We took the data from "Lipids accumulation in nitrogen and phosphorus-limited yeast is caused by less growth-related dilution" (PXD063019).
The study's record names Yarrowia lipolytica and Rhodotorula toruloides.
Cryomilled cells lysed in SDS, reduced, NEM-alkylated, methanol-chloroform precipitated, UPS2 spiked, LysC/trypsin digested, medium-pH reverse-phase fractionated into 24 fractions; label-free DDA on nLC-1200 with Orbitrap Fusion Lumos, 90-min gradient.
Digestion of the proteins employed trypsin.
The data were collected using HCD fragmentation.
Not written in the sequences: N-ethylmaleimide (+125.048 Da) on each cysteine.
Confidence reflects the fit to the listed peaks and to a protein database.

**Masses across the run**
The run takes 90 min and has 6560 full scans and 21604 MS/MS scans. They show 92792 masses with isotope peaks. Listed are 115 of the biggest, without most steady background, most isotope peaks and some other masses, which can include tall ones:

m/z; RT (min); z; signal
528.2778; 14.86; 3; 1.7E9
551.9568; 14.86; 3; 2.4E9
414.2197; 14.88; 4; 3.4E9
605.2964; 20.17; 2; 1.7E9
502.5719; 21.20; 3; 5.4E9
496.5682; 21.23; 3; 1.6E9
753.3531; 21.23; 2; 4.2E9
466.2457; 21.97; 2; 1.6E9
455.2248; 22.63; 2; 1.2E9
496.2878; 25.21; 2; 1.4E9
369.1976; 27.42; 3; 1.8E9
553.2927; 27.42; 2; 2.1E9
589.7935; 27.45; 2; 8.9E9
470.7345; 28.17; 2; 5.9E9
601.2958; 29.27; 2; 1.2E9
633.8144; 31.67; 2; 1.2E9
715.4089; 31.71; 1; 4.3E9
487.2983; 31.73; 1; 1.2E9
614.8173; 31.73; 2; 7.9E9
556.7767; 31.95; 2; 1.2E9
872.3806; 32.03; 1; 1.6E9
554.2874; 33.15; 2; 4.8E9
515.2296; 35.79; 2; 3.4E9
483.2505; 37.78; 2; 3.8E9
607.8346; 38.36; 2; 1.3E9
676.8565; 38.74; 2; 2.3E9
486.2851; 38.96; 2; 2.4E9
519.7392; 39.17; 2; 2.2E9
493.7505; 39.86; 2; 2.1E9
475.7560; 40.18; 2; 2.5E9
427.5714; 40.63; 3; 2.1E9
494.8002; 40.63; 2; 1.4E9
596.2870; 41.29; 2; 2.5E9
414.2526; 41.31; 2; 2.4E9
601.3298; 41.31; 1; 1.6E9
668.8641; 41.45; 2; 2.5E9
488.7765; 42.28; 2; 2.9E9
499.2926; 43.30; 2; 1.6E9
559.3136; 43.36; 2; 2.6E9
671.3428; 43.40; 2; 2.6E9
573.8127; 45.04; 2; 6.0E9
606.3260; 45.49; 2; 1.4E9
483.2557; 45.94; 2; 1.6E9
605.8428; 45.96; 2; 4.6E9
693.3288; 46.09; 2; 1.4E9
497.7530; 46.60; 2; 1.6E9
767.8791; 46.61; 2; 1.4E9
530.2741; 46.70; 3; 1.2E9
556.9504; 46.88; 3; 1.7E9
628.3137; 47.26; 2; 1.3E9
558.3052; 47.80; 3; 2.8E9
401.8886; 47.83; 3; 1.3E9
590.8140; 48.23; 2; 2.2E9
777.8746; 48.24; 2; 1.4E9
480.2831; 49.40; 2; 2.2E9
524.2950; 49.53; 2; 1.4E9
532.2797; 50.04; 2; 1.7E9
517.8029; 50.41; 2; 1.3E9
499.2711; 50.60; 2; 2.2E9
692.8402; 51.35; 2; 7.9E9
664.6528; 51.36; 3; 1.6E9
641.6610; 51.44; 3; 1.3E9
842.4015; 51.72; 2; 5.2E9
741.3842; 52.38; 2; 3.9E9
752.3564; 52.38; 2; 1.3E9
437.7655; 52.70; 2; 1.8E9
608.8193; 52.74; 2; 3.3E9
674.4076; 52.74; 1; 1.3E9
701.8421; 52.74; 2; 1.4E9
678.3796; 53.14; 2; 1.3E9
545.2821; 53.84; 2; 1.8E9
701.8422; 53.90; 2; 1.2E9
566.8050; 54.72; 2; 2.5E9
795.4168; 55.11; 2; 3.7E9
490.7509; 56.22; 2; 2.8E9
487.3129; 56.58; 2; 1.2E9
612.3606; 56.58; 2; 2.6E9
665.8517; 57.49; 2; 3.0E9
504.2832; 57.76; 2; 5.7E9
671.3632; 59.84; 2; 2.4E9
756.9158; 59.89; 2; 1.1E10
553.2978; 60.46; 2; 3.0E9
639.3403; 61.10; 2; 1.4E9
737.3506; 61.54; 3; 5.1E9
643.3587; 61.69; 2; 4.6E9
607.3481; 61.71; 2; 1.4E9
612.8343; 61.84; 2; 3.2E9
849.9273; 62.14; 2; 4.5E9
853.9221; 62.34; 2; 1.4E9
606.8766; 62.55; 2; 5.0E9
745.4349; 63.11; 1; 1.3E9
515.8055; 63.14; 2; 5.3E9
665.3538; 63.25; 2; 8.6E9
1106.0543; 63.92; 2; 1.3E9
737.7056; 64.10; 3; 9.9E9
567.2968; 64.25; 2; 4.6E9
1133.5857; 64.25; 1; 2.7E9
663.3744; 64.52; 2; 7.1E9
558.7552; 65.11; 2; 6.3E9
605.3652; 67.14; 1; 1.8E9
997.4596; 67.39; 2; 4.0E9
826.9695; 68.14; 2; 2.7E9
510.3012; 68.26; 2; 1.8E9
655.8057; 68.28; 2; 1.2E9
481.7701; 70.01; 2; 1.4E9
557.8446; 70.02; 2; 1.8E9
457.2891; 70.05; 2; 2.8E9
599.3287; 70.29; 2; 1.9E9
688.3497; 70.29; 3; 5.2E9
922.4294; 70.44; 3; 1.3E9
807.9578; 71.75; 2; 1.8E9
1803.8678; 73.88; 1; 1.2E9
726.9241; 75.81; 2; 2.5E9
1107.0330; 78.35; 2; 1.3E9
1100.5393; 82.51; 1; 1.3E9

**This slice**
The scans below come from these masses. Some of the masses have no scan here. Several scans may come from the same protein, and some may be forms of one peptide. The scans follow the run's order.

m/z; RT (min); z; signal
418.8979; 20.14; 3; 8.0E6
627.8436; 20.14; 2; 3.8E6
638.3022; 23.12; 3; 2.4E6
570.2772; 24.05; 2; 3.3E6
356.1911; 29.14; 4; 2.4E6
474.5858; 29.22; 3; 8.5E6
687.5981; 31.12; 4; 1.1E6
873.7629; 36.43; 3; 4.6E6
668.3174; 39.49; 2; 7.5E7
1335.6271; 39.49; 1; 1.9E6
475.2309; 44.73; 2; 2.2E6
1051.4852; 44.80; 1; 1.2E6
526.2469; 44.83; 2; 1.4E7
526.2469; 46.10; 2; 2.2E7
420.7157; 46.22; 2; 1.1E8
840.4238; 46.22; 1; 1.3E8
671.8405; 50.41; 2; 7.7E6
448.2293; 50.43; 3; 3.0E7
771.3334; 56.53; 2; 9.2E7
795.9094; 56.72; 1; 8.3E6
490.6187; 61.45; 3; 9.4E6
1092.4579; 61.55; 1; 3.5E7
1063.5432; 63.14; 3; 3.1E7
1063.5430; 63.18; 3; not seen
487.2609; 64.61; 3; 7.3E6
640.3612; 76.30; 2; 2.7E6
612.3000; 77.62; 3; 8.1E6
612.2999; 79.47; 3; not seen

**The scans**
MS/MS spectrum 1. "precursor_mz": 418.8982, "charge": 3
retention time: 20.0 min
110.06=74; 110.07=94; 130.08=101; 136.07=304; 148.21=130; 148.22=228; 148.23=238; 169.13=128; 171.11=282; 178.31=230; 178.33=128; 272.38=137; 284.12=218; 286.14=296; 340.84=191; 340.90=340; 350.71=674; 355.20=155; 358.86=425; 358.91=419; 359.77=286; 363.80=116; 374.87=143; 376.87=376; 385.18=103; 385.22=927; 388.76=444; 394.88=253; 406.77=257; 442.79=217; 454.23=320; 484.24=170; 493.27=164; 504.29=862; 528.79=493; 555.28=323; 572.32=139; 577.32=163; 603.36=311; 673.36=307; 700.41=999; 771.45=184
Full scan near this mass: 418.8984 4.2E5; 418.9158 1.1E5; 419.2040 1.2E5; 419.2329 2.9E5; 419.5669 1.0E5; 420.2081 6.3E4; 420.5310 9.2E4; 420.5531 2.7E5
Candidate: TPADVAPVNSRK [99%]
Protein: Proteophosphoglycan ppg4 (FGENESH: predicted gene_7.318, A0A0K3CHH3)
Assignments: 504.29 is y4, 603.36 is y5, 700.41 is y6, 350.71 is y6(2+), 771.45 is y7, 493.27 is y9(2+), 528.79 is y10(2+), 577.32 is y11(2+), 385.22 is y11(3+), 385.18 is b4, 484.24 is b5, 555.28 is b6, 130.08 is y1-NH3, 171.11 is a2, 284.12 is internal PAD, 286.14 is internal ADV, 454.23 is internal PADVA

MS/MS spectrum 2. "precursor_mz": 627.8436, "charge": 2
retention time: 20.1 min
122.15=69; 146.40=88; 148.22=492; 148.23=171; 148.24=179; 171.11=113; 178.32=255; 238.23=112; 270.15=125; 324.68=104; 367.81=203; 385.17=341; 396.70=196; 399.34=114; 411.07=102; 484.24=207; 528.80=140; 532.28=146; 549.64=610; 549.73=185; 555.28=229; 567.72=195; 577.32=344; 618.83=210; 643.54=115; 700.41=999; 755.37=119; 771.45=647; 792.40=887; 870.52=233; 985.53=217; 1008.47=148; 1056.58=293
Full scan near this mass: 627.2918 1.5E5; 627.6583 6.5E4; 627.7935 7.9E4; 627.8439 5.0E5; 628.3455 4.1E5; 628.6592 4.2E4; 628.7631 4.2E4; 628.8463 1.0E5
The same neutral mass as scan 1, at another charge and at about the same time. The peaks in common include that scan's b4, b5, b6, y6, y7, y10(2+) and y11(2+).
Candidate: TPADVAPVNSRK [99%]
Protein: Proteophosphoglycan ppg4 (FGENESH: predicted gene_7.318, A0A0K3CHH3)
Assignments: 700.41 is y6, 771.45 is y7, 870.52 is y8, 985.53 is y9, 1056.58 is y10, 528.80 is y10(2+), 577.32 is y11(2+), 270.15 is b3, 385.17 is b4, 484.24 is b5, 555.28 is b6, 171.11 is a2, 618.83 is precursor-H2O(2+)

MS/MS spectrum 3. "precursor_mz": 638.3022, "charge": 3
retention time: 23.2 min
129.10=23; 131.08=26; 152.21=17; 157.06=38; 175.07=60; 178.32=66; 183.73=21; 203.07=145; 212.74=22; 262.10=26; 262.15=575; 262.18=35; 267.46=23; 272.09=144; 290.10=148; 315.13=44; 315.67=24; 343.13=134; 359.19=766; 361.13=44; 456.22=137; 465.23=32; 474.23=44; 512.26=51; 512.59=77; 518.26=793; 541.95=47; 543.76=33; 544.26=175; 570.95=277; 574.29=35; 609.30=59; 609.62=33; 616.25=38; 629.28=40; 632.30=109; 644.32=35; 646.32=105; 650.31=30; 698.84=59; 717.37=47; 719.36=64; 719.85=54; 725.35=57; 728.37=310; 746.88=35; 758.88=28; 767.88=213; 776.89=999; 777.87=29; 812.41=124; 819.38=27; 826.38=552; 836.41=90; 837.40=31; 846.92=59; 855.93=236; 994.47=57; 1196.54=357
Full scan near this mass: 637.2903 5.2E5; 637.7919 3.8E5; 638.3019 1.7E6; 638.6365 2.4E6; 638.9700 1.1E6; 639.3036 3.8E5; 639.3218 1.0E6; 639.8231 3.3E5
Candidate: SDSAPPAMARPDSRPDSR [99%]
Protein: FGENESH: predicted gene_6.509 protein (FGENESH: predicted gene_6.509, A0A0K3CKI8)
Assignments: 262.15 is y2, 474.23 is y4, 315.67 is y5(2+), 717.37 is y6, 359.19 is y6(2+), 465.23 is y8(2+), 644.32 is y11(2+), 728.37 is y13(2+), 776.89 is y14(2+), 812.41 is y15(2+), 541.95 is y15(3+), 855.93 is y16(2+), 570.95 is y16(3+), 203.07 is b2, 290.10 is b3, 361.13 is b4, 1196.54 is b12, 826.38 is b16(2+), 456.22 is y4-H2O, 719.36 is y13-H2O(2+), 719.85 is y13-NH3(2+), 767.88 is y14-H2O(2+), 846.92 is y16-H2O(2+), 272.09 is b3-H2O, 343.13 is b4-H2O, 175.07 is a2, 262.10 is a3, 632.30 is precursor-H2O(3+)

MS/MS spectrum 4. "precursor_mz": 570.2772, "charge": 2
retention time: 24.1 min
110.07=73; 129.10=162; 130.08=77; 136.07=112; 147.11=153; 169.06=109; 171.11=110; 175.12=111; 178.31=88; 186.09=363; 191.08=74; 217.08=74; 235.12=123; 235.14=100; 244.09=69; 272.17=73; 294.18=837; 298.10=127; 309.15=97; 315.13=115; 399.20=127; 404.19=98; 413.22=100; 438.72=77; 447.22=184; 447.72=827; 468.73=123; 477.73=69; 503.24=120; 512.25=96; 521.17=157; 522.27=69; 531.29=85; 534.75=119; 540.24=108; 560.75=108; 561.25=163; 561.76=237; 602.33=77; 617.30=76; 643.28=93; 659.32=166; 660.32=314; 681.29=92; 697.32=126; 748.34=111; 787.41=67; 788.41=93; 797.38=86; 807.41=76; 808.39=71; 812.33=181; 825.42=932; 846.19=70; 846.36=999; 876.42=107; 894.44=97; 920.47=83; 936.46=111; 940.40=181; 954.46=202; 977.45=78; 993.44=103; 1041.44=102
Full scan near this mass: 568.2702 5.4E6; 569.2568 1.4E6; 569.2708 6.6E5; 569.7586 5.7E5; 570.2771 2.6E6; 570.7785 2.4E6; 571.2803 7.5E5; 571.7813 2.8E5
Candidate: ANEPYRDFK [75%]
Protein: Proteophosphoglycan ppg4 (AAT19DRAFT_10863, A0A2S9ZY70), if the peptide is right
Assignments: 147.11 is y1, 294.18 is y2, 825.42 is y6, 413.22 is y6(2+), 954.46 is y7, 477.73 is y7(2+), 534.75 is y8(2+), 186.09 is b2, 315.13 is b3, 846.36 is b7, 993.44 is b8, 129.10 is y1-H2O, 130.08 is y1-NH3, 807.41 is y6-H2O, 808.39 is y6-NH3, 936.46 is y7-H2O, 468.73 is y7-H2O(2+), 169.06 is b2-NH3, 298.10 is b3-NH3, 561.76 is precursor-NH3(2+), 244.09 is internal NE, 136.07 is immonium Y

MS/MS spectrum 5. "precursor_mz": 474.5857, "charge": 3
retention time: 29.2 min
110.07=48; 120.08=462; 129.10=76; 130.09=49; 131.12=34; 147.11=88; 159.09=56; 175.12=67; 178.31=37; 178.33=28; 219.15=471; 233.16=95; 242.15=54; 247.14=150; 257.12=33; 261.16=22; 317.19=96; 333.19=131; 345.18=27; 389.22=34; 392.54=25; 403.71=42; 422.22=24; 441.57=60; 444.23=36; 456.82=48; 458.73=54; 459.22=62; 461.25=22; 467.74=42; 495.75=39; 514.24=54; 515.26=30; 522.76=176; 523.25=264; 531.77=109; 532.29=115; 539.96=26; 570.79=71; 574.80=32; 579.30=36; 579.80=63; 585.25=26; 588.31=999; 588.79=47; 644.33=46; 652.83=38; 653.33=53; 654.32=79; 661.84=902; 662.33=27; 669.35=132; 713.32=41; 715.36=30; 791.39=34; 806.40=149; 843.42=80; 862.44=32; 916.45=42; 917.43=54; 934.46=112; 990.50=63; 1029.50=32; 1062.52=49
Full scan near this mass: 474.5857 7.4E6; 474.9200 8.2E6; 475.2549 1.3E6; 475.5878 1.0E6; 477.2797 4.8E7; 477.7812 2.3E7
Candidate: VFLQQHHAQWK [99%]
Protein: FGENESH: predicted gene_6.509 protein (FGENESH: predicted gene_6.509, A0A0K3CKI8)
Assignments: 147.11 is y1, 333.19 is y2, 461.25 is y3, 532.29 is y4, 669.35 is y5, 806.40 is y6, 403.71 is y6(2+), 934.46 is y7, 467.74 is y7(2+), 1062.52 is y8, 531.77 is y8(2+), 588.31 is y9(2+), 392.54 is y9(3+), 661.84 is y10(2+), 441.57 is y10(3+), 247.14 is b2, 129.10 is y1-H2O, 130.09 is y1-NH3, 444.23 is y3-NH3, 515.26 is y4-NH3, 917.43 is y7-NH3, 459.22 is y7-NH3(2+), 523.25 is y8-NH3(2+), 579.80 is y9-NH3(2+), 653.33 is y10-NH3(2+), 219.15 is a2, 233.16 is internal FL-CO, 242.15 is internal LQ, 257.12 is internal QQ, 261.16 is internal FL, 389.22 is internal FLQ, 110.07 is immonium H, 120.08 is immonium F, 159.09 is immonium W

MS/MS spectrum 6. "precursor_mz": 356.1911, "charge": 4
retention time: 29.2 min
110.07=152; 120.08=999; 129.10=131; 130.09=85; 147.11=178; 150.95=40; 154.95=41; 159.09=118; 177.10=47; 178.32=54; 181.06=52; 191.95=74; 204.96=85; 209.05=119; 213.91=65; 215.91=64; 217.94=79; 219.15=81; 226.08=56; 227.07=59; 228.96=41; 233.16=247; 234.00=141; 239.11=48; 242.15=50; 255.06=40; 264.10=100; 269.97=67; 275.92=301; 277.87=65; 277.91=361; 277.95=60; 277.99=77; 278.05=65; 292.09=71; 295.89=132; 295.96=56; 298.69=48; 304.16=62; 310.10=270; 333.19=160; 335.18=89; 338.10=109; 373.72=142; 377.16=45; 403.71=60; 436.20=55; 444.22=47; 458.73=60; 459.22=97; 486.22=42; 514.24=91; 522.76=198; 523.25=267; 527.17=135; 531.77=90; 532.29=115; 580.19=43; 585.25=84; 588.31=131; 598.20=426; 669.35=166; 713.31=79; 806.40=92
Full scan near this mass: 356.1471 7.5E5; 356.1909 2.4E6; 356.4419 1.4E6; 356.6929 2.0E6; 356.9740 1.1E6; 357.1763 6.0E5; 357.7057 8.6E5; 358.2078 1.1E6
Same neutral mass as scan 5, at another charge and at about the same time. Recurring here: scan 5's y1, y2, y4, y5, y6, y6(2+), y8(2+) and y9(2+).
Candidate: VFLQQHHAQWK [99%]
Protein: FGENESH: predicted gene_6.509 protein (FGENESH: predicted gene_6.509, A0A0K3CKI8)
Assignments: 147.11 is y1, 333.19 is y2, 532.29 is y4, 669.35 is y5, 335.18 is y5(2+), 806.40 is y6, 403.71 is y6(2+), 531.77 is y8(2+), 588.31 is y9(2+), 129.10 is y1-H2O, 130.09 is y1-NH3, 444.22 is y3-NH3, 459.22 is y7-NH3(2+), 523.25 is y8-NH3(2+), 219.15 is a2, 110.07 is immonium H, 120.08 is immonium F, 159.09 is immonium W

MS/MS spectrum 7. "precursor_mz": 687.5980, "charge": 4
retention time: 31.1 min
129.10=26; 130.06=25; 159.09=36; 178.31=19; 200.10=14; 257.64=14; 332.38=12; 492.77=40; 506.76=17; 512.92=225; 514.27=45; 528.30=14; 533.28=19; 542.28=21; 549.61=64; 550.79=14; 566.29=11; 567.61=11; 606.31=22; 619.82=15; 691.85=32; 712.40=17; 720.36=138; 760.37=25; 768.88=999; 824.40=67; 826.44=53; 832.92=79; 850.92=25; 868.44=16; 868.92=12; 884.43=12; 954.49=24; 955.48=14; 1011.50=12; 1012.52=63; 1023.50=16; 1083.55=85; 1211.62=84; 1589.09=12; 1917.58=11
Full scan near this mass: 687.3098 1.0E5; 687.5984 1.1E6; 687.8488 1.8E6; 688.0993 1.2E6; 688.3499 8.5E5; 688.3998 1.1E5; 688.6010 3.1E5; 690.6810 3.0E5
Candidate: KPGQTTVGGWAQPGGSARPGGSAQPANGR [90%]
Protein: BY PROTMAP: gi|342319729|gb|EGU11676.1| Proteophosphoglycan ppg4 [Rhodotorula glutinis ATCC 204091] (FGENESH: predicted gene_6.404, A0A0K3CK69)
Assignments: 514.27 is y5, 257.64 is y5(2+), 1011.50 is y11, 619.82 is y13(2+), 691.85 is y15(2+), 720.36 is y16(2+), 768.88 is y17(2+), 512.92 is y17(3+), 832.92 is y18(2+), 868.44 is y19(2+), 712.40 is b7, 826.44 is b9, 1012.52 is b10, 506.76 is b10(2+), 1083.55 is b11, 542.28 is b11(2+), 1211.62 is b12, 606.31 is b12(2+), 760.37 is y17-NH3(2+), 824.40 is y18-NH3(2+), 533.28 is b11-H2O(2+), 200.10 is internal AQ, 159.09 is immonium W

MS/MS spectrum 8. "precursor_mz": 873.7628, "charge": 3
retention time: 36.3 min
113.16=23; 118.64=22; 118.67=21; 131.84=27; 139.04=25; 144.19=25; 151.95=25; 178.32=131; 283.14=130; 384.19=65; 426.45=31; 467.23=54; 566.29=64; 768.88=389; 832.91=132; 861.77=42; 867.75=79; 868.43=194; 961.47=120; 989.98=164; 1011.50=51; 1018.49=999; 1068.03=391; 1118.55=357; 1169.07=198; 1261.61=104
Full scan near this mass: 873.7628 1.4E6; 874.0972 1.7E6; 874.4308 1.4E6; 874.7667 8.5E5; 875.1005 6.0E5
Relative to scan 7, this peptide measures about 128.10 Da lighter. The peaks in common include that scan's y11, y17(2+), y18(2+) and y19(2+).
Candidate: PGQTTVGGWAQPGGSARPGGSAQPANGR [90%]
Protein: BY PROTMAP: gi|342319729|gb|EGU11676.1| Proteophosphoglycan ppg4 [Rhodotorula glutinis ATCC 204091] (FGENESH: predicted gene_6.404, A0A0K3CK69)
Assignments: 1011.50 is y11, 768.88 is y17(2+), 832.91 is y18(2+), 868.43 is y19(2+), 961.47 is y20(2+), 989.98 is y21(2+), 1018.49 is y22(2+), 1068.03 is y23(2+), 1118.55 is y24(2+), 1169.07 is y25(2+), 1261.61 is y27(2+), 283.14 is b3, 384.19 is b4, 467.23 is b5-H2O, 566.29 is b6-H2O, 867.75 is precursor-H2O(3+)

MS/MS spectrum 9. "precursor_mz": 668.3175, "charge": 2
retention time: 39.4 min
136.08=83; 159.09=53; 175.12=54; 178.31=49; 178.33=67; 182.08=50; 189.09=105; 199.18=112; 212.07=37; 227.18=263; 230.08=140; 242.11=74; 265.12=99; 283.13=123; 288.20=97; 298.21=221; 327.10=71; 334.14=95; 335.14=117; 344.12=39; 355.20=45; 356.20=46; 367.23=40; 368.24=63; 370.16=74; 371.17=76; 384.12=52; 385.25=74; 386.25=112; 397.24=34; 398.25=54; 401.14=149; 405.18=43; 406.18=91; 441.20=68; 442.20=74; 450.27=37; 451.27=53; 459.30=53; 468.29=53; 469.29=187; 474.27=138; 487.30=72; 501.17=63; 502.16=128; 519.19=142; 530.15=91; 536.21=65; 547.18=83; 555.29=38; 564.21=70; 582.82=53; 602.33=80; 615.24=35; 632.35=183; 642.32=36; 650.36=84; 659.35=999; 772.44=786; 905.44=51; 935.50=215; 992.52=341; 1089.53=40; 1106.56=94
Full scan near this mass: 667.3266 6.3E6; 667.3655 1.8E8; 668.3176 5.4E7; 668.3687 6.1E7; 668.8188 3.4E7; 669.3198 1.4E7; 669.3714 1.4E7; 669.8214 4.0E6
Candidate: DNNGYIGQGELR [99%]
Protein: Myosin regulatory light chain cdc4 (Rt10032_c06g2995, A0A511KF24)
Assignments: 175.12 is y1, 288.20 is y2, 474.27 is y4, 602.33 is y5, 659.35 is y6, 772.44 is y7, 935.50 is y8, 992.52 is y9, 1106.56 is y10, 230.08 is b2, 344.12 is b3, 401.14 is b4, 564.21 is b5, 642.32 is y6-NH3, 1089.53 is y10-NH3, 212.07 is b2-H2O, 327.10 is b3-NH3, 384.12 is b4-NH3, 547.18 is b5-NH3, 536.21 is a5, 136.08 is immonium Y

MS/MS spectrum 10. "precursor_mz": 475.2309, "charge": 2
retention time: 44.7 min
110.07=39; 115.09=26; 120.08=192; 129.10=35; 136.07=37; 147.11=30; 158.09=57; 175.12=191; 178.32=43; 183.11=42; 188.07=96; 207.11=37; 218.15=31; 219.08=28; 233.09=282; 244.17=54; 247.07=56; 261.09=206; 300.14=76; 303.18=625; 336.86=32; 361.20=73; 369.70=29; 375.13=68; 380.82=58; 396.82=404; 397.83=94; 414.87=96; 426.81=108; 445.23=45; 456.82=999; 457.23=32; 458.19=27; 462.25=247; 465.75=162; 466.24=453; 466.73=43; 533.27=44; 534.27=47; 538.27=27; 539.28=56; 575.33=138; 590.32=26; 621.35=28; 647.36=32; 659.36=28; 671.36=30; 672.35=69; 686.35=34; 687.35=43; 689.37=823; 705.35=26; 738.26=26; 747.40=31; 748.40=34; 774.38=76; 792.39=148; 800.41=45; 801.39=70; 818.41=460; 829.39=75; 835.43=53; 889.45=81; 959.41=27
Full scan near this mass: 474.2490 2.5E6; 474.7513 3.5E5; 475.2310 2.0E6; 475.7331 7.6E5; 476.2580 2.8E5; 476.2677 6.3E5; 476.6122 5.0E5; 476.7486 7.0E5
Candidate: MENLTWR [99%]
Protein: BY PROTMAP: gi|342319729|gb|EGU11676.1| Proteophosphoglycan ppg4 [Rhodotorula glutinis ATCC 204091] (FGENESH: predicted gene_6.404, A0A0K3CK69)
Assignments: 175.12 is y1, 361.20 is y2, 462.25 is y3, 575.33 is y4, 689.37 is y5, 818.41 is y6, 261.09 is b2, 375.13 is b3, 158.09 is y1-NH3, 671.36 is y5-H2O, 800.41 is y6-H2O, 801.39 is y6-NH3, 233.09 is a2

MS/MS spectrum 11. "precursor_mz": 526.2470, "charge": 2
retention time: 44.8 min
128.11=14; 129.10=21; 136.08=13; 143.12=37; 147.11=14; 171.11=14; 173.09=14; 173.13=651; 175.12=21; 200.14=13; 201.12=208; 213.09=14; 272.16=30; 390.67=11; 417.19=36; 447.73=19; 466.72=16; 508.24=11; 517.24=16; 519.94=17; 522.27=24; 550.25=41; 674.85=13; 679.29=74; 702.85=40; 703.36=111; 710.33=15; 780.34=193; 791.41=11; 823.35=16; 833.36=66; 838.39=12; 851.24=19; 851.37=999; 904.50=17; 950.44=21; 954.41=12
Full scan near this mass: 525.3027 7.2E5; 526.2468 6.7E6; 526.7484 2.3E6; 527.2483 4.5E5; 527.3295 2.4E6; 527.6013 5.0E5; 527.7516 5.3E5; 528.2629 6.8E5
Candidate: TVATECFR [99%]
Protein: FGENESH: predicted gene_6.509 protein (FGENESH: predicted gene_6.509, A0A0K3CKI8)
Assignments: 175.12 is y1, 550.25 is y3, 679.29 is y4, 780.34 is y5, 390.67 is y5(2+), 851.37 is y6, 950.44 is y7, 201.12 is b2, 272.16 is b3, 833.36 is y6-H2O, 417.19 is y6-H2O(2+), 466.72 is y7-H2O(2+), 173.13 is a2, 517.24 is precursor-H2O(2+), 143.12 is internal VA-CO, 171.11 is internal VA, 173.09 is internal AT

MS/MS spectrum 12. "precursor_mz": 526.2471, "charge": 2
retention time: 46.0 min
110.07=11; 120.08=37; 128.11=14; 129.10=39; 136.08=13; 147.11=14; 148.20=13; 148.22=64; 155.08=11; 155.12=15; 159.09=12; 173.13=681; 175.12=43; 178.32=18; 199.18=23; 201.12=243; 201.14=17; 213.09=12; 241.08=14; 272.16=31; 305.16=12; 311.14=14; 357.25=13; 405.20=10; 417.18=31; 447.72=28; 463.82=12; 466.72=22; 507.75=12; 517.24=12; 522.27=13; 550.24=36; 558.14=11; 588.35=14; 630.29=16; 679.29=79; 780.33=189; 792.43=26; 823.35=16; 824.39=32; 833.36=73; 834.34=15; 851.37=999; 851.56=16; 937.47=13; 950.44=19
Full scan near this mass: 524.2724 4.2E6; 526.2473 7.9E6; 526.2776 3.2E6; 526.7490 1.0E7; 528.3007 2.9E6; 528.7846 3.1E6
The same precursor as scan 11. The peaks in common include scan 11's b2, b3, y1, y3, y4, y5, y6 and y7.
Candidate: TVATECFR [99%]
Protein: FGENESH: predicted gene_6.509 protein (FGENESH: predicted gene_6.509, A0A0K3CKI8)
Assignments: 175.12 is y1, 550.24 is y3, 679.29 is y4, 780.33 is y5, 851.37 is y6, 950.44 is y7, 201.12 is b2, 272.16 is b3, 305.16 is y2-NH3, 833.36 is y6-H2O, 834.34 is y6-NH3, 417.18 is y6-H2O(2+), 466.72 is y7-H2O(2+), 173.13 is a2, 517.24 is precursor-H2O(2+), 120.08 is immonium F

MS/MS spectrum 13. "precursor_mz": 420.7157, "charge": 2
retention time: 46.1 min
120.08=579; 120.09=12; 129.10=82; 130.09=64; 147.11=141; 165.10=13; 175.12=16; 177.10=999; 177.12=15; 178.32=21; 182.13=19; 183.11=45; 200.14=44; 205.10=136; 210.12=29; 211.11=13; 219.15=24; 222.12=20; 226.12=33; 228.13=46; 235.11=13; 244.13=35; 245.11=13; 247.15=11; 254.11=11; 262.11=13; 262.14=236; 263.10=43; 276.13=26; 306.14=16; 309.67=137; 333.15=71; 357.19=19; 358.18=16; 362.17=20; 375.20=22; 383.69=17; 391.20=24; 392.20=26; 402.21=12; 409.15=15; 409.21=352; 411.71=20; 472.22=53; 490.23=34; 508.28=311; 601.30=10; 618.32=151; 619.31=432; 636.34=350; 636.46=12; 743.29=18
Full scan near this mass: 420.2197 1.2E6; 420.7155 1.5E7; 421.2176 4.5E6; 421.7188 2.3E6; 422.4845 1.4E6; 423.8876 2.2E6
Candidate: GFQVFDK [99%]
Protein: Myosin regulatory light chain cdc4 (Rt10032_c06g2995, A0A511KF24)
Assignments: 147.11 is y1, 262.14 is y2, 409.21 is y3, 508.28 is y4, 636.34 is y5, 392.20 is y6(2+), 205.10 is b2, 333.15 is b3, 129.10 is y1-H2O, 130.09 is y1-NH3, 244.13 is y2-H2O, 245.11 is y2-NH3, 391.20 is y3-H2O, 618.32 is y5-H2O, 619.31 is y5-NH3, 309.67 is y5-H2O(2+), 383.69 is y6-NH3(2+), 177.10 is a2, 411.71 is precursor-H2O(2+), 200.14 is internal QV-CO, 228.13 is internal QV, 235.11 is internal FD-CO, 263.10 is internal FD, 276.13 is internal FQ, 362.17 is internal VFD, 375.20 is internal FQV, 490.23 is internal QVFD, 120.08 is immonium F

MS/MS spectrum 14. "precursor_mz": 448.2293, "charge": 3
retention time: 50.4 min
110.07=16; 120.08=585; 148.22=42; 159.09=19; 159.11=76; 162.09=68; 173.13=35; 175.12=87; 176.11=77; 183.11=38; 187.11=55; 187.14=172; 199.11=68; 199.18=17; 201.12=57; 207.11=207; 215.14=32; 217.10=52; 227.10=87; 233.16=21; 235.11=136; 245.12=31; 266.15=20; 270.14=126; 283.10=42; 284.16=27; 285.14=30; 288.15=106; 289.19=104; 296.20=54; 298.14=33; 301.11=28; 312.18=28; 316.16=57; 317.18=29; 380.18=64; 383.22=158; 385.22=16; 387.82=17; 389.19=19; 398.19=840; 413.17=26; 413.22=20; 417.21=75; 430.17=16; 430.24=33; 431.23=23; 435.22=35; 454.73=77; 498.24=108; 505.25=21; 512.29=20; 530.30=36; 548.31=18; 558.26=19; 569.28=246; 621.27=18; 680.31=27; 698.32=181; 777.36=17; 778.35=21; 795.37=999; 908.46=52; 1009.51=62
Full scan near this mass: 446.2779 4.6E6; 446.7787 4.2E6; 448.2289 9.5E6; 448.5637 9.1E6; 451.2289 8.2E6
Candidate: FSVTIPEADAHR [99%]
Protein: Proteophosphoglycan ppg4 (FGENESH: predicted gene_7.318, A0A0K3CHH3)
Assignments: 175.12 is y1, 312.18 is y2, 383.22 is y3, 498.24 is y4, 569.28 is y5, 285.14 is y5(2+), 698.32 is y6, 795.37 is y7, 398.19 is y7(2+), 908.46 is y8, 454.73 is y8(2+), 1009.51 is y9, 505.25 is y9(2+), 235.11 is b2, 435.22 is b4, 548.31 is b5, 680.31 is y6-H2O, 777.36 is y7-H2O, 778.35 is y7-NH3, 389.19 is y7-H2O(2+), 217.10 is b2-H2O, 316.16 is b3-H2O, 417.21 is b4-H2O, 530.30 is b5-H2O, 207.11 is a2, 159.11 is internal SV-CO, 173.13 is internal VT-CO, 183.11 is internal VT-H2O, 187.11 is internal SV, 187.14 is internal TI-CO, 199.11 is internal PE-CO, 201.12 is internal VT, 215.14 is internal TI, 227.10 is internal PE, 270.14 is internal SVT-H2O, 288.15 is internal SVT, 298.14 is internal PEA, 413.17 is internal PEAD, 110.07 is immonium H, 120.08 is immonium F

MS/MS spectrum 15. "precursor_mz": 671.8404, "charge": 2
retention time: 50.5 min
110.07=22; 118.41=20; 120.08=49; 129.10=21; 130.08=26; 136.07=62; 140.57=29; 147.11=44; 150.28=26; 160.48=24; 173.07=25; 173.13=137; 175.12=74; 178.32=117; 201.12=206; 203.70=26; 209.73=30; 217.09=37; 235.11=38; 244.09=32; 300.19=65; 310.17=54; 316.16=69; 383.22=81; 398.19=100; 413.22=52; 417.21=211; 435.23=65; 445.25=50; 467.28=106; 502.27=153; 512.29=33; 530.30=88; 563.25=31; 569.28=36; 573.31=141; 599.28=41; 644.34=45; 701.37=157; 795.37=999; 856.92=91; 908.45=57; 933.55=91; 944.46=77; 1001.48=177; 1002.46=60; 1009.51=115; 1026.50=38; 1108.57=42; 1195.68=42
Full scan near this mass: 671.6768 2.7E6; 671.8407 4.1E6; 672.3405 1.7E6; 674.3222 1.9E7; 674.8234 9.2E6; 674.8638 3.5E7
Same neutral mass as scan 14, in a different charge state and at about the same time. Recurring here: scan 14's b4, y1, y3, y5, y7, y7(2+), y8 and y9.
Candidate: FSVTIPEADAHR [99%]
Protein: Proteophosphoglycan ppg4 (FGENESH: predicted gene_7.318, A0A0K3CHH3)
Assignments: 175.12 is y1, 383.22 is y3, 569.28 is y5, 795.37 is y7, 398.19 is y7(2+), 908.45 is y8, 1009.51 is y9, 1108.57 is y10, 235.11 is b2, 435.23 is b4, 217.09 is b2-H2O, 316.16 is b3-H2O, 417.21 is b4-H2O, 530.30 is b5-H2O, 173.13 is internal VT-CO, 201.12 is internal VT, 110.07 is immonium H, 120.08 is immonium F

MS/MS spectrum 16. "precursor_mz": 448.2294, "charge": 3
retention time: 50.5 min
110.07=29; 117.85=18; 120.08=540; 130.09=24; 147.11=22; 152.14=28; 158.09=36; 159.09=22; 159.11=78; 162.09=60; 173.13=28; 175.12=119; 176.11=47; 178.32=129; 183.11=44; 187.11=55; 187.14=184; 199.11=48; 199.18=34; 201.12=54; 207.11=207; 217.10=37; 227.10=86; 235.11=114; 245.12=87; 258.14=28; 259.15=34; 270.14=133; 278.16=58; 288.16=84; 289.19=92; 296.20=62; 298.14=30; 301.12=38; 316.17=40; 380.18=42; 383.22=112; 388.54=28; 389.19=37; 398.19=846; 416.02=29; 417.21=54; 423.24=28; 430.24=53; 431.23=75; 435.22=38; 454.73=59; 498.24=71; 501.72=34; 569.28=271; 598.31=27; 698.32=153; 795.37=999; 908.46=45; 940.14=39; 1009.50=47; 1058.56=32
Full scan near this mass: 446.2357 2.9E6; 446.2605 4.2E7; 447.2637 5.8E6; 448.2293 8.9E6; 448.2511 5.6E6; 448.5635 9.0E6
The same neutral mass as scan 15, in a different charge state and at about the same time. Recurring here: scan 15's b4, y1, y3, y5, y7, y7(2+), y8 and y9.
Candidate: FSVTIPEADAHR [99%]
Protein: Proteophosphoglycan ppg4 (FGENESH: predicted gene_7.318, A0A0K3CHH3)
Assignments: 175.12 is y1, 383.22 is y3, 498.24 is y4, 569.28 is y5, 698.32 is y6, 795.37 is y7, 398.19 is y7(2+), 908.46 is y8, 454.73 is y8(2+), 1009.50 is y9, 598.31 is y11(2+), 235.11 is b2, 435.22 is b4, 158.09 is y1-NH3, 389.19 is y7-H2O(2+), 217.10 is b2-H2O, 316.17 is b3-H2O, 417.21 is b4-H2O, 207.11 is a2, 159.11 is internal SV-CO, 173.13 is internal VT-CO, 183.11 is internal VT-H2O, 187.11 is internal SV, 199.11 is internal PE-CO, 201.12 is internal VT, 227.10 is internal PE, 270.14 is internal SVT-H2O, 288.16 is internal SVT, 298.14 is internal PEA, 110.07 is immonium H, 120.08 is immonium F

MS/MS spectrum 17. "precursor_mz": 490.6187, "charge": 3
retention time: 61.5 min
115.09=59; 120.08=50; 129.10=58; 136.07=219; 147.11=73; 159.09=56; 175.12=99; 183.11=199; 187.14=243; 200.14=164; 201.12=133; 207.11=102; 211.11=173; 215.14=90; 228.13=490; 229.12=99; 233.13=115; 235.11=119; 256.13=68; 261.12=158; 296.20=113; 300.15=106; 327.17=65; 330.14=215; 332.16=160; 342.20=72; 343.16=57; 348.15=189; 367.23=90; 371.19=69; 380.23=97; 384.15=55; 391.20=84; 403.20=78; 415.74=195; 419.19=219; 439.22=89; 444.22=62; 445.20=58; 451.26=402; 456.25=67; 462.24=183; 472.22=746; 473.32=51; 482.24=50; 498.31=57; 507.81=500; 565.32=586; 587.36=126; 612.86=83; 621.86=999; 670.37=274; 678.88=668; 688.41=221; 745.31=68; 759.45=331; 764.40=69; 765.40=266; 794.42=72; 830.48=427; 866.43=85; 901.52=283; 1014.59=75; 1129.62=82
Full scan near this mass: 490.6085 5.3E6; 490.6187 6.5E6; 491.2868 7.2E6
Candidate: LNLDLAAATNGLRK [99%]
Protein: FGENESH: predicted gene_6.509 protein (FGENESH: predicted gene_6.509, A0A0K3CKI8)
Assignments: 147.11 is y1, 473.32 is y4, 587.36 is y5, 688.41 is y6, 759.45 is y7, 380.23 is y7(2+), 830.48 is y8, 415.74 is y8(2+), 901.52 is y9, 451.26 is y9(2+), 507.81 is y10(2+), 1129.62 is y11, 565.32 is y11(2+), 621.86 is y12(2+), 678.88 is y13(2+), 228.13 is b2, 456.25 is b4, 129.10 is y1-H2O, 612.86 is y12-H2O(2+), 670.37 is y13-NH3(2+), 211.11 is b2-NH3, 439.22 is b4-NH3, 200.14 is a2, 201.12 is internal LD-CO, 229.12 is internal LD, 300.15 is internal DLA, 342.20 is internal LDL, 343.16 is internal NLD, 371.19 is internal DLAA

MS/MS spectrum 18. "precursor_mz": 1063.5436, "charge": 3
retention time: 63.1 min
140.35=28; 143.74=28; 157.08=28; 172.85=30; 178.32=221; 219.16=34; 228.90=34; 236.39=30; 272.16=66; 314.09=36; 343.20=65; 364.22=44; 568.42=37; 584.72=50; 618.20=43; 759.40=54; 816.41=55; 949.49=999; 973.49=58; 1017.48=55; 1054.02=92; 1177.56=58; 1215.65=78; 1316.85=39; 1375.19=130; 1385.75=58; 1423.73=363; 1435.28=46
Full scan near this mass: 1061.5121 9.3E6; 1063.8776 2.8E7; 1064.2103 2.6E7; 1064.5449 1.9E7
Candidate: TGLAPPGAGLAGAGATTSTGGHGIVVEEPSVEATR [60%]
Protein: Uncharacterized protein (FGENESH: predicted gene_15.102, A0A0K3CR64), if the peptide is right
Assignments: 759.40 is y7, 1017.48 is y9, 1385.75 is y13, 1375.19 is y30(2+), 1423.73 is y31(2+), 272.16 is b3, 343.20 is b4

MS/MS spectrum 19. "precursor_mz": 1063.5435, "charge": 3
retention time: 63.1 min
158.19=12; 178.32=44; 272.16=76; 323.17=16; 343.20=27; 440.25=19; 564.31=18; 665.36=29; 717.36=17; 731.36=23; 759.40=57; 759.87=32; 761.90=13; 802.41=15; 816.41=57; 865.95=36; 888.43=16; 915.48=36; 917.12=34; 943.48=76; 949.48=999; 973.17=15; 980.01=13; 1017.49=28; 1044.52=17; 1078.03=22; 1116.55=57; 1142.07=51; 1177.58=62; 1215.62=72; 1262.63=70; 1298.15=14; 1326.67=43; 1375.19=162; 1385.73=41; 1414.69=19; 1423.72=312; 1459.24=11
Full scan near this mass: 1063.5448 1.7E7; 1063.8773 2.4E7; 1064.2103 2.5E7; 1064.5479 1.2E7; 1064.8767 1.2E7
Candidate: TGLAPPGAGLAGAGATTSTGGHGIVVEEPSVEATR [90%]
Protein: Uncharacterized protein (FGENESH: predicted gene_15.102, A0A0K3CR64)
Assignments: 759.40 is y7, 1017.49 is y9, 1116.55 is y10, 1215.62 is y11, 1385.73 is y13, 761.90 is y14(2+), 1078.03 is y22(2+), 1142.07 is y24(2+), 1177.58 is y25(2+), 1262.63 is y27(2+), 1298.15 is y28(2+), 1326.67 is y29(2+), 1375.19 is y30(2+), 1423.72 is y31(2+), 1459.24 is y32(2+), 973.17 is y32(3+), 272.16 is b3, 343.20 is b4, 440.25 is b5, 665.36 is b8, 323.17 is internal APPG

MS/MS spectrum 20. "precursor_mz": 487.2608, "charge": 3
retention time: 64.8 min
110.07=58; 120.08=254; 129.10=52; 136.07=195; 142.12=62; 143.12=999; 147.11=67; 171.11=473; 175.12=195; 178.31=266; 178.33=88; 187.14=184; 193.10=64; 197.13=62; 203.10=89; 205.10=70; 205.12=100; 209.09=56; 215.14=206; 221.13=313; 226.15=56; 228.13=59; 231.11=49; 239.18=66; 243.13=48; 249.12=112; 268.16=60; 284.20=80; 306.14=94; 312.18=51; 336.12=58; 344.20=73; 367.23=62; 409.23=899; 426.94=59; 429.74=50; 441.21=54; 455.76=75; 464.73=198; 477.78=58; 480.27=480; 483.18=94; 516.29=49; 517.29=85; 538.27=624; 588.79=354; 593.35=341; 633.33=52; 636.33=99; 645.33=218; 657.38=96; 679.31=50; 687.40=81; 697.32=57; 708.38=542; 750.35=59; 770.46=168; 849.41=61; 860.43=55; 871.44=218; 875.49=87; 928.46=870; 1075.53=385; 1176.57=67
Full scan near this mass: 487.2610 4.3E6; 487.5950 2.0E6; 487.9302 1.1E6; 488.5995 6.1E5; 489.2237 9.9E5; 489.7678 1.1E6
Candidate: AVLTFGYDLAPHR [99%]
Protein: BY PROTMAP: gi|342319729|gb|EGU11676.1| Proteophosphoglycan ppg4 [Rhodotorula glutinis ATCC 204091] (FGENESH: predicted gene_6.404, A0A0K3CK69)
Assignments: 175.12 is y1, 312.18 is y2, 409.23 is y3, 205.12 is y3(2+), 480.27 is y4, 593.35 is y5, 708.38 is y6, 871.44 is y7, 928.46 is y8, 464.73 is y8(2+), 1075.53 is y9, 538.27 is y9(2+), 1176.57 is y10, 588.79 is y10(2+), 645.33 is y11(2+), 171.11 is b2, 284.20 is b3, 636.33 is y11-H2O(2+), 367.23 is b4-H2O, 849.41 is b8-H2O, 143.12 is a2, 187.14 is internal LT-CO, 197.13 is internal LT-H2O, 205.10 is internal FG, 215.14 is internal LT, 221.13 is internal TF-CO, 231.11 is internal TF-H2O, 249.12 is internal TF, 306.14 is internal TFG, 336.12 is internal GYD, 483.18 is internal FGYD, 110.07 is immonium H, 120.08 is immonium F, 136.07 is immonium Y

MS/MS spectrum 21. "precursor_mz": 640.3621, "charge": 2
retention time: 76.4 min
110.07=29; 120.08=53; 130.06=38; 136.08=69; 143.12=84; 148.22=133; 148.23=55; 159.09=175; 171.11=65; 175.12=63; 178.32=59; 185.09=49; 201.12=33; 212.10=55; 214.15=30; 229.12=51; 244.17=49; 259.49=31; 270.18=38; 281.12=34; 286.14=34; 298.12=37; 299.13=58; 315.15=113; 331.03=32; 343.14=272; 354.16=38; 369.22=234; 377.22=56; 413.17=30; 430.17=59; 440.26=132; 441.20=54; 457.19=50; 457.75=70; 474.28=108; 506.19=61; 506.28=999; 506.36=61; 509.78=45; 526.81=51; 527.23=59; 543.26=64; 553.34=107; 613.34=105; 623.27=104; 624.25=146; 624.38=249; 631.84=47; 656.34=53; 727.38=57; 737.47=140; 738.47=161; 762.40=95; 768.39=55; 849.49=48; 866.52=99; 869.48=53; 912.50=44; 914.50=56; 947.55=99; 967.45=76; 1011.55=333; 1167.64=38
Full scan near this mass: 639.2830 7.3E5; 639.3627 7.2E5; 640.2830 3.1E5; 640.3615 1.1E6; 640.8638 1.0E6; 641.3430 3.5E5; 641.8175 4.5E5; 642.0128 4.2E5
Candidate: LDWQIAIAPPR [95%]
Protein: Proteophosphoglycan ppg4 (AAT19DRAFT_10863, A0A2S9ZY70)
Assignments: 175.12 is y1, 369.22 is y3, 440.26 is y4, 553.34 is y5, 624.38 is y6, 737.47 is y7, 229.12 is b2, 543.26 is b4, 656.34 is b5, 727.38 is b6, 201.12 is a2, 631.84 is precursor-NH3(2+), 430.17 is internal DWQ, 159.09 is immonium W

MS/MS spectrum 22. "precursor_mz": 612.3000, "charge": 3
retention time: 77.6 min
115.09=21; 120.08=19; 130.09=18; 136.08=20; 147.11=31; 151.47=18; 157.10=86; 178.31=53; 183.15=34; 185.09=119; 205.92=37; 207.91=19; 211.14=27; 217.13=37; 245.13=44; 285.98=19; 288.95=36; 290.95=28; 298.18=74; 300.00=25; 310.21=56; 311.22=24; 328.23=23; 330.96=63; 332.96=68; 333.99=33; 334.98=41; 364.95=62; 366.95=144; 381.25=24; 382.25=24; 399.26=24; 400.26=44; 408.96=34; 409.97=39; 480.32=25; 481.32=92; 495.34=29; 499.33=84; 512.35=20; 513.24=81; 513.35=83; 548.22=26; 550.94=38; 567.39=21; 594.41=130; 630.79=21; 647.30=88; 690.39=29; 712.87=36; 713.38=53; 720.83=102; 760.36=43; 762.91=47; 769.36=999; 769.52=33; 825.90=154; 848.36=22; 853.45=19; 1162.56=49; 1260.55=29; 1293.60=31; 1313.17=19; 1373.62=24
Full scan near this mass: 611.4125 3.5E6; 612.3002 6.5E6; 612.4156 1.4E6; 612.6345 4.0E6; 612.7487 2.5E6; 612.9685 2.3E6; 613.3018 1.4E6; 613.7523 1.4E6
Candidate: SPLPFMGDHYLVEAMK [99%]
Protein: Proteophosphoglycan ppg4 (FGENESH: predicted gene_7.318, A0A0K3CHH3)
Assignments: 147.11 is y1, 690.39 is y6, 853.45 is y7, 1162.56 is y10, 1293.60 is y11, 647.30 is y11(2+), 720.83 is y12(2+), 769.36 is y13(2+), 513.24 is y13(3+), 825.90 is y14(2+), 550.94 is y14(3+), 185.09 is b2, 298.18 is b3, 130.09 is y1-NH3, 760.36 is y13-H2O(2+), 157.10 is a2, 183.15 is internal PL-CO, 211.14 is internal PL, 217.13 is internal PF-CO, 245.13 is internal PF, 548.22 is internal PFMGD, 120.08 is immonium F, 136.08 is immonium Y

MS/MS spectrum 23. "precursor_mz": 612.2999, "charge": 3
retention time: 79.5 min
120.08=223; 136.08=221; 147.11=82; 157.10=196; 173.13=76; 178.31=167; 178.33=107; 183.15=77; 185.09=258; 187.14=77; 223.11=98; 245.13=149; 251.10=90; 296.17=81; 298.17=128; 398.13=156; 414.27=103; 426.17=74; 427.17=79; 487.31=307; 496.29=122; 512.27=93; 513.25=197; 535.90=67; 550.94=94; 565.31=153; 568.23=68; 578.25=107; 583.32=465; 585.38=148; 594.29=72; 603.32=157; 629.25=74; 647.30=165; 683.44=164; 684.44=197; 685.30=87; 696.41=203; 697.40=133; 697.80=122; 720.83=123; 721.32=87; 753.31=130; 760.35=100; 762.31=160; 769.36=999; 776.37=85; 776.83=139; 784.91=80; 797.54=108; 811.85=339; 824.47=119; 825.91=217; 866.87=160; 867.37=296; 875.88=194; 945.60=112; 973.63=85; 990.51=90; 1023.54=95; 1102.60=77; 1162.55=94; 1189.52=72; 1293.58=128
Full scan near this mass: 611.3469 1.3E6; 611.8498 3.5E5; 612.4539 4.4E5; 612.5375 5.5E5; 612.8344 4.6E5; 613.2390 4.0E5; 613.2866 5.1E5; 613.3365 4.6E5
Same precursor as scan 22, but 2 min later. Recurring here: scan 22's y10, y11, y11(2+), y12(2+), y13(2+), y13(3+), y14(2+) and y14(3+).
Candidate: SPLPFMGDHYLVEAMK [90%]
Protein: Proteophosphoglycan ppg4 (FGENESH: predicted gene_7.318, A0A0K3CHH3)
Assignments: 147.11 is y1, 990.51 is y8, 1162.55 is y10, 1293.58 is y11, 647.30 is y11(2+), 720.83 is y12(2+), 769.36 is y13(2+), 513.25 is y13(3+), 825.91 is y14(2+), 550.94 is y14(3+), 185.09 is b2, 298.17 is b3, 760.35 is y13-H2O(2+), 157.10 is a2, 120.08 is immonium F, 136.08 is immonium Y

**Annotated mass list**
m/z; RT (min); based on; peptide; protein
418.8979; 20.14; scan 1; TPADVAPVNSRK; Proteophosphoglycan ppg4 (A0A0K3CHH3)
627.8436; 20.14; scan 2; TPADVAPVNSRK; Proteophosphoglycan ppg4 (A0A0K3CHH3)
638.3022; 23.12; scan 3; SDSAPPAMARPDSRPDSR; FGENESH: predicted gene_6.509 protein (A0A0K3CKI8)
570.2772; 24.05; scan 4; ANEPYRDFK (uncertain); Proteophosphoglycan ppg4 (A0A2S9ZY70), if the peptide is right
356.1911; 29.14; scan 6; VFLQQHHAQWK; FGENESH: predicted gene_6.509 protein (A0A0K3CKI8)
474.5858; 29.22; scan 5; VFLQQHHAQWK; FGENESH: predicted gene_6.509 protein (A0A0K3CKI8)
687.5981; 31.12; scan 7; KPGQTTVGGWAQPGGSARPGGSAQPANGR; BY PROTMAP: gi|342319729|gb|EGU11676.1| Proteophosphoglycan ppg4 [Rhodotorula glutinis ATCC 204091] (A0A0K3CK69)
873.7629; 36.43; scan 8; PGQTTVGGWAQPGGSARPGGSAQPANGR; BY PROTMAP: gi|342319729|gb|EGU11676.1| Proteophosphoglycan ppg4 [Rhodotorula glutinis ATCC 204091] (A0A0K3CK69)
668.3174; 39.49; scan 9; DNNGYIGQGELR; Myosin regulatory light chain cdc4 (A0A511KF24)
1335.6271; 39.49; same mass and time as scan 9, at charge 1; DNNGYIGQGELR; Myosin regulatory light chain cdc4 (A0A511KF24)
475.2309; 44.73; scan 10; MENLTWR; BY PROTMAP: gi|342319729|gb|EGU11676.1| Proteophosphoglycan ppg4 [Rhodotorula glutinis ATCC 204091] (A0A0K3CK69)
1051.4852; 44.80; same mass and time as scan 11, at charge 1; TVATECFR; FGENESH: predicted gene_6.509 protein (A0A0K3CKI8)
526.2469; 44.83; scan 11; TVATECFR; FGENESH: predicted gene_6.509 protein (A0A0K3CKI8)
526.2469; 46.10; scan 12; TVATECFR; FGENESH: predicted gene_6.509 protein (A0A0K3CKI8)
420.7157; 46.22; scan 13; GFQVFDK; Myosin regulatory light chain cdc4 (A0A511KF24)
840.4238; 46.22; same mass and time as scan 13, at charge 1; GFQVFDK; Myosin regulatory light chain cdc4 (A0A511KF24)
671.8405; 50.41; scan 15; FSVTIPEADAHR; Proteophosphoglycan ppg4 (A0A0K3CHH3)
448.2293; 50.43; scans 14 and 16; FSVTIPEADAHR; Proteophosphoglycan ppg4 (A0A0K3CHH3)
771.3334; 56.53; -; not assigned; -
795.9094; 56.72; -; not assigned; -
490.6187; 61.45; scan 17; LNLDLAAATNGLRK; FGENESH: predicted gene_6.509 protein (A0A0K3CKI8)
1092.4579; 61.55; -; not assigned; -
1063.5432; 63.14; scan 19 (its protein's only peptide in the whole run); TGLAPPGAGLAGAGATTSTGGHGIVVEEPSVEATR; Uncharacterized protein (A0A0K3CR64) (rests on one peptide)
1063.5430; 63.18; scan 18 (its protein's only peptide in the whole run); TGLAPPGAGLAGAGATTSTGGHGIVVEEPSVEATR (uncertain); Uncharacterized protein (A0A0K3CR64), if the peptide is right (rests on one peptide)
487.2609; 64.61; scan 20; AVLTFGYDLAPHR; BY PROTMAP: gi|342319729|gb|EGU11676.1| Proteophosphoglycan ppg4 [Rhodotorula glutinis ATCC 204091] (A0A0K3CK69)
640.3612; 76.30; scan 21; LDWQIAIAPPR; Proteophosphoglycan ppg4 (A0A2S9ZY70)
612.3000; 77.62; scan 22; SPLPFMGDHYLVEAMK; Proteophosphoglycan ppg4 (A0A0K3CHH3)
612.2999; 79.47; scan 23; SPLPFMGDHYLVEAMK; Proteophosphoglycan ppg4 (A0A0K3CHH3)

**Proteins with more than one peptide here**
- Scans 1, 2, 14, 15, 16, 22 and 23: 3 peptides of Proteophosphoglycan ppg4 (FGENESH: predicted gene_7.318, A0A0K3CHH3). These scans cover residues 998-1013, 1139-1150 and 1247-1258 of its 1322 residues.
- Scans 3, 5, 6, 11, 12 and 17: 4 peptides of FGENESH: predicted gene_6.509 protein (FGENESH: predicted gene_6.509, A0A0K3CKI8). These scans cover residues 513-526, 945-962, 1109-1119 and 1493-1500 of its 1557 residues.
- Scans 7, 8, 10 and 20: 4 peptides of BY PROTMAP: gi|342319729|gb|EGU11676.1| Proteophosphoglycan ppg4 [Rhodotorula glutinis ATCC 204091] (FGENESH: predicted gene_6.404, A0A0K3CK69). These scans cover residues 89-117, 1487-1499 and 3082-3088 of its 3827 residues.
- Scans 9 and 13: 2 peptides of Myosin regulatory light chain cdc4 (Rt10032_c06g2995, A0A511KF24). These scans cover residues 95-113 of its 373 residues.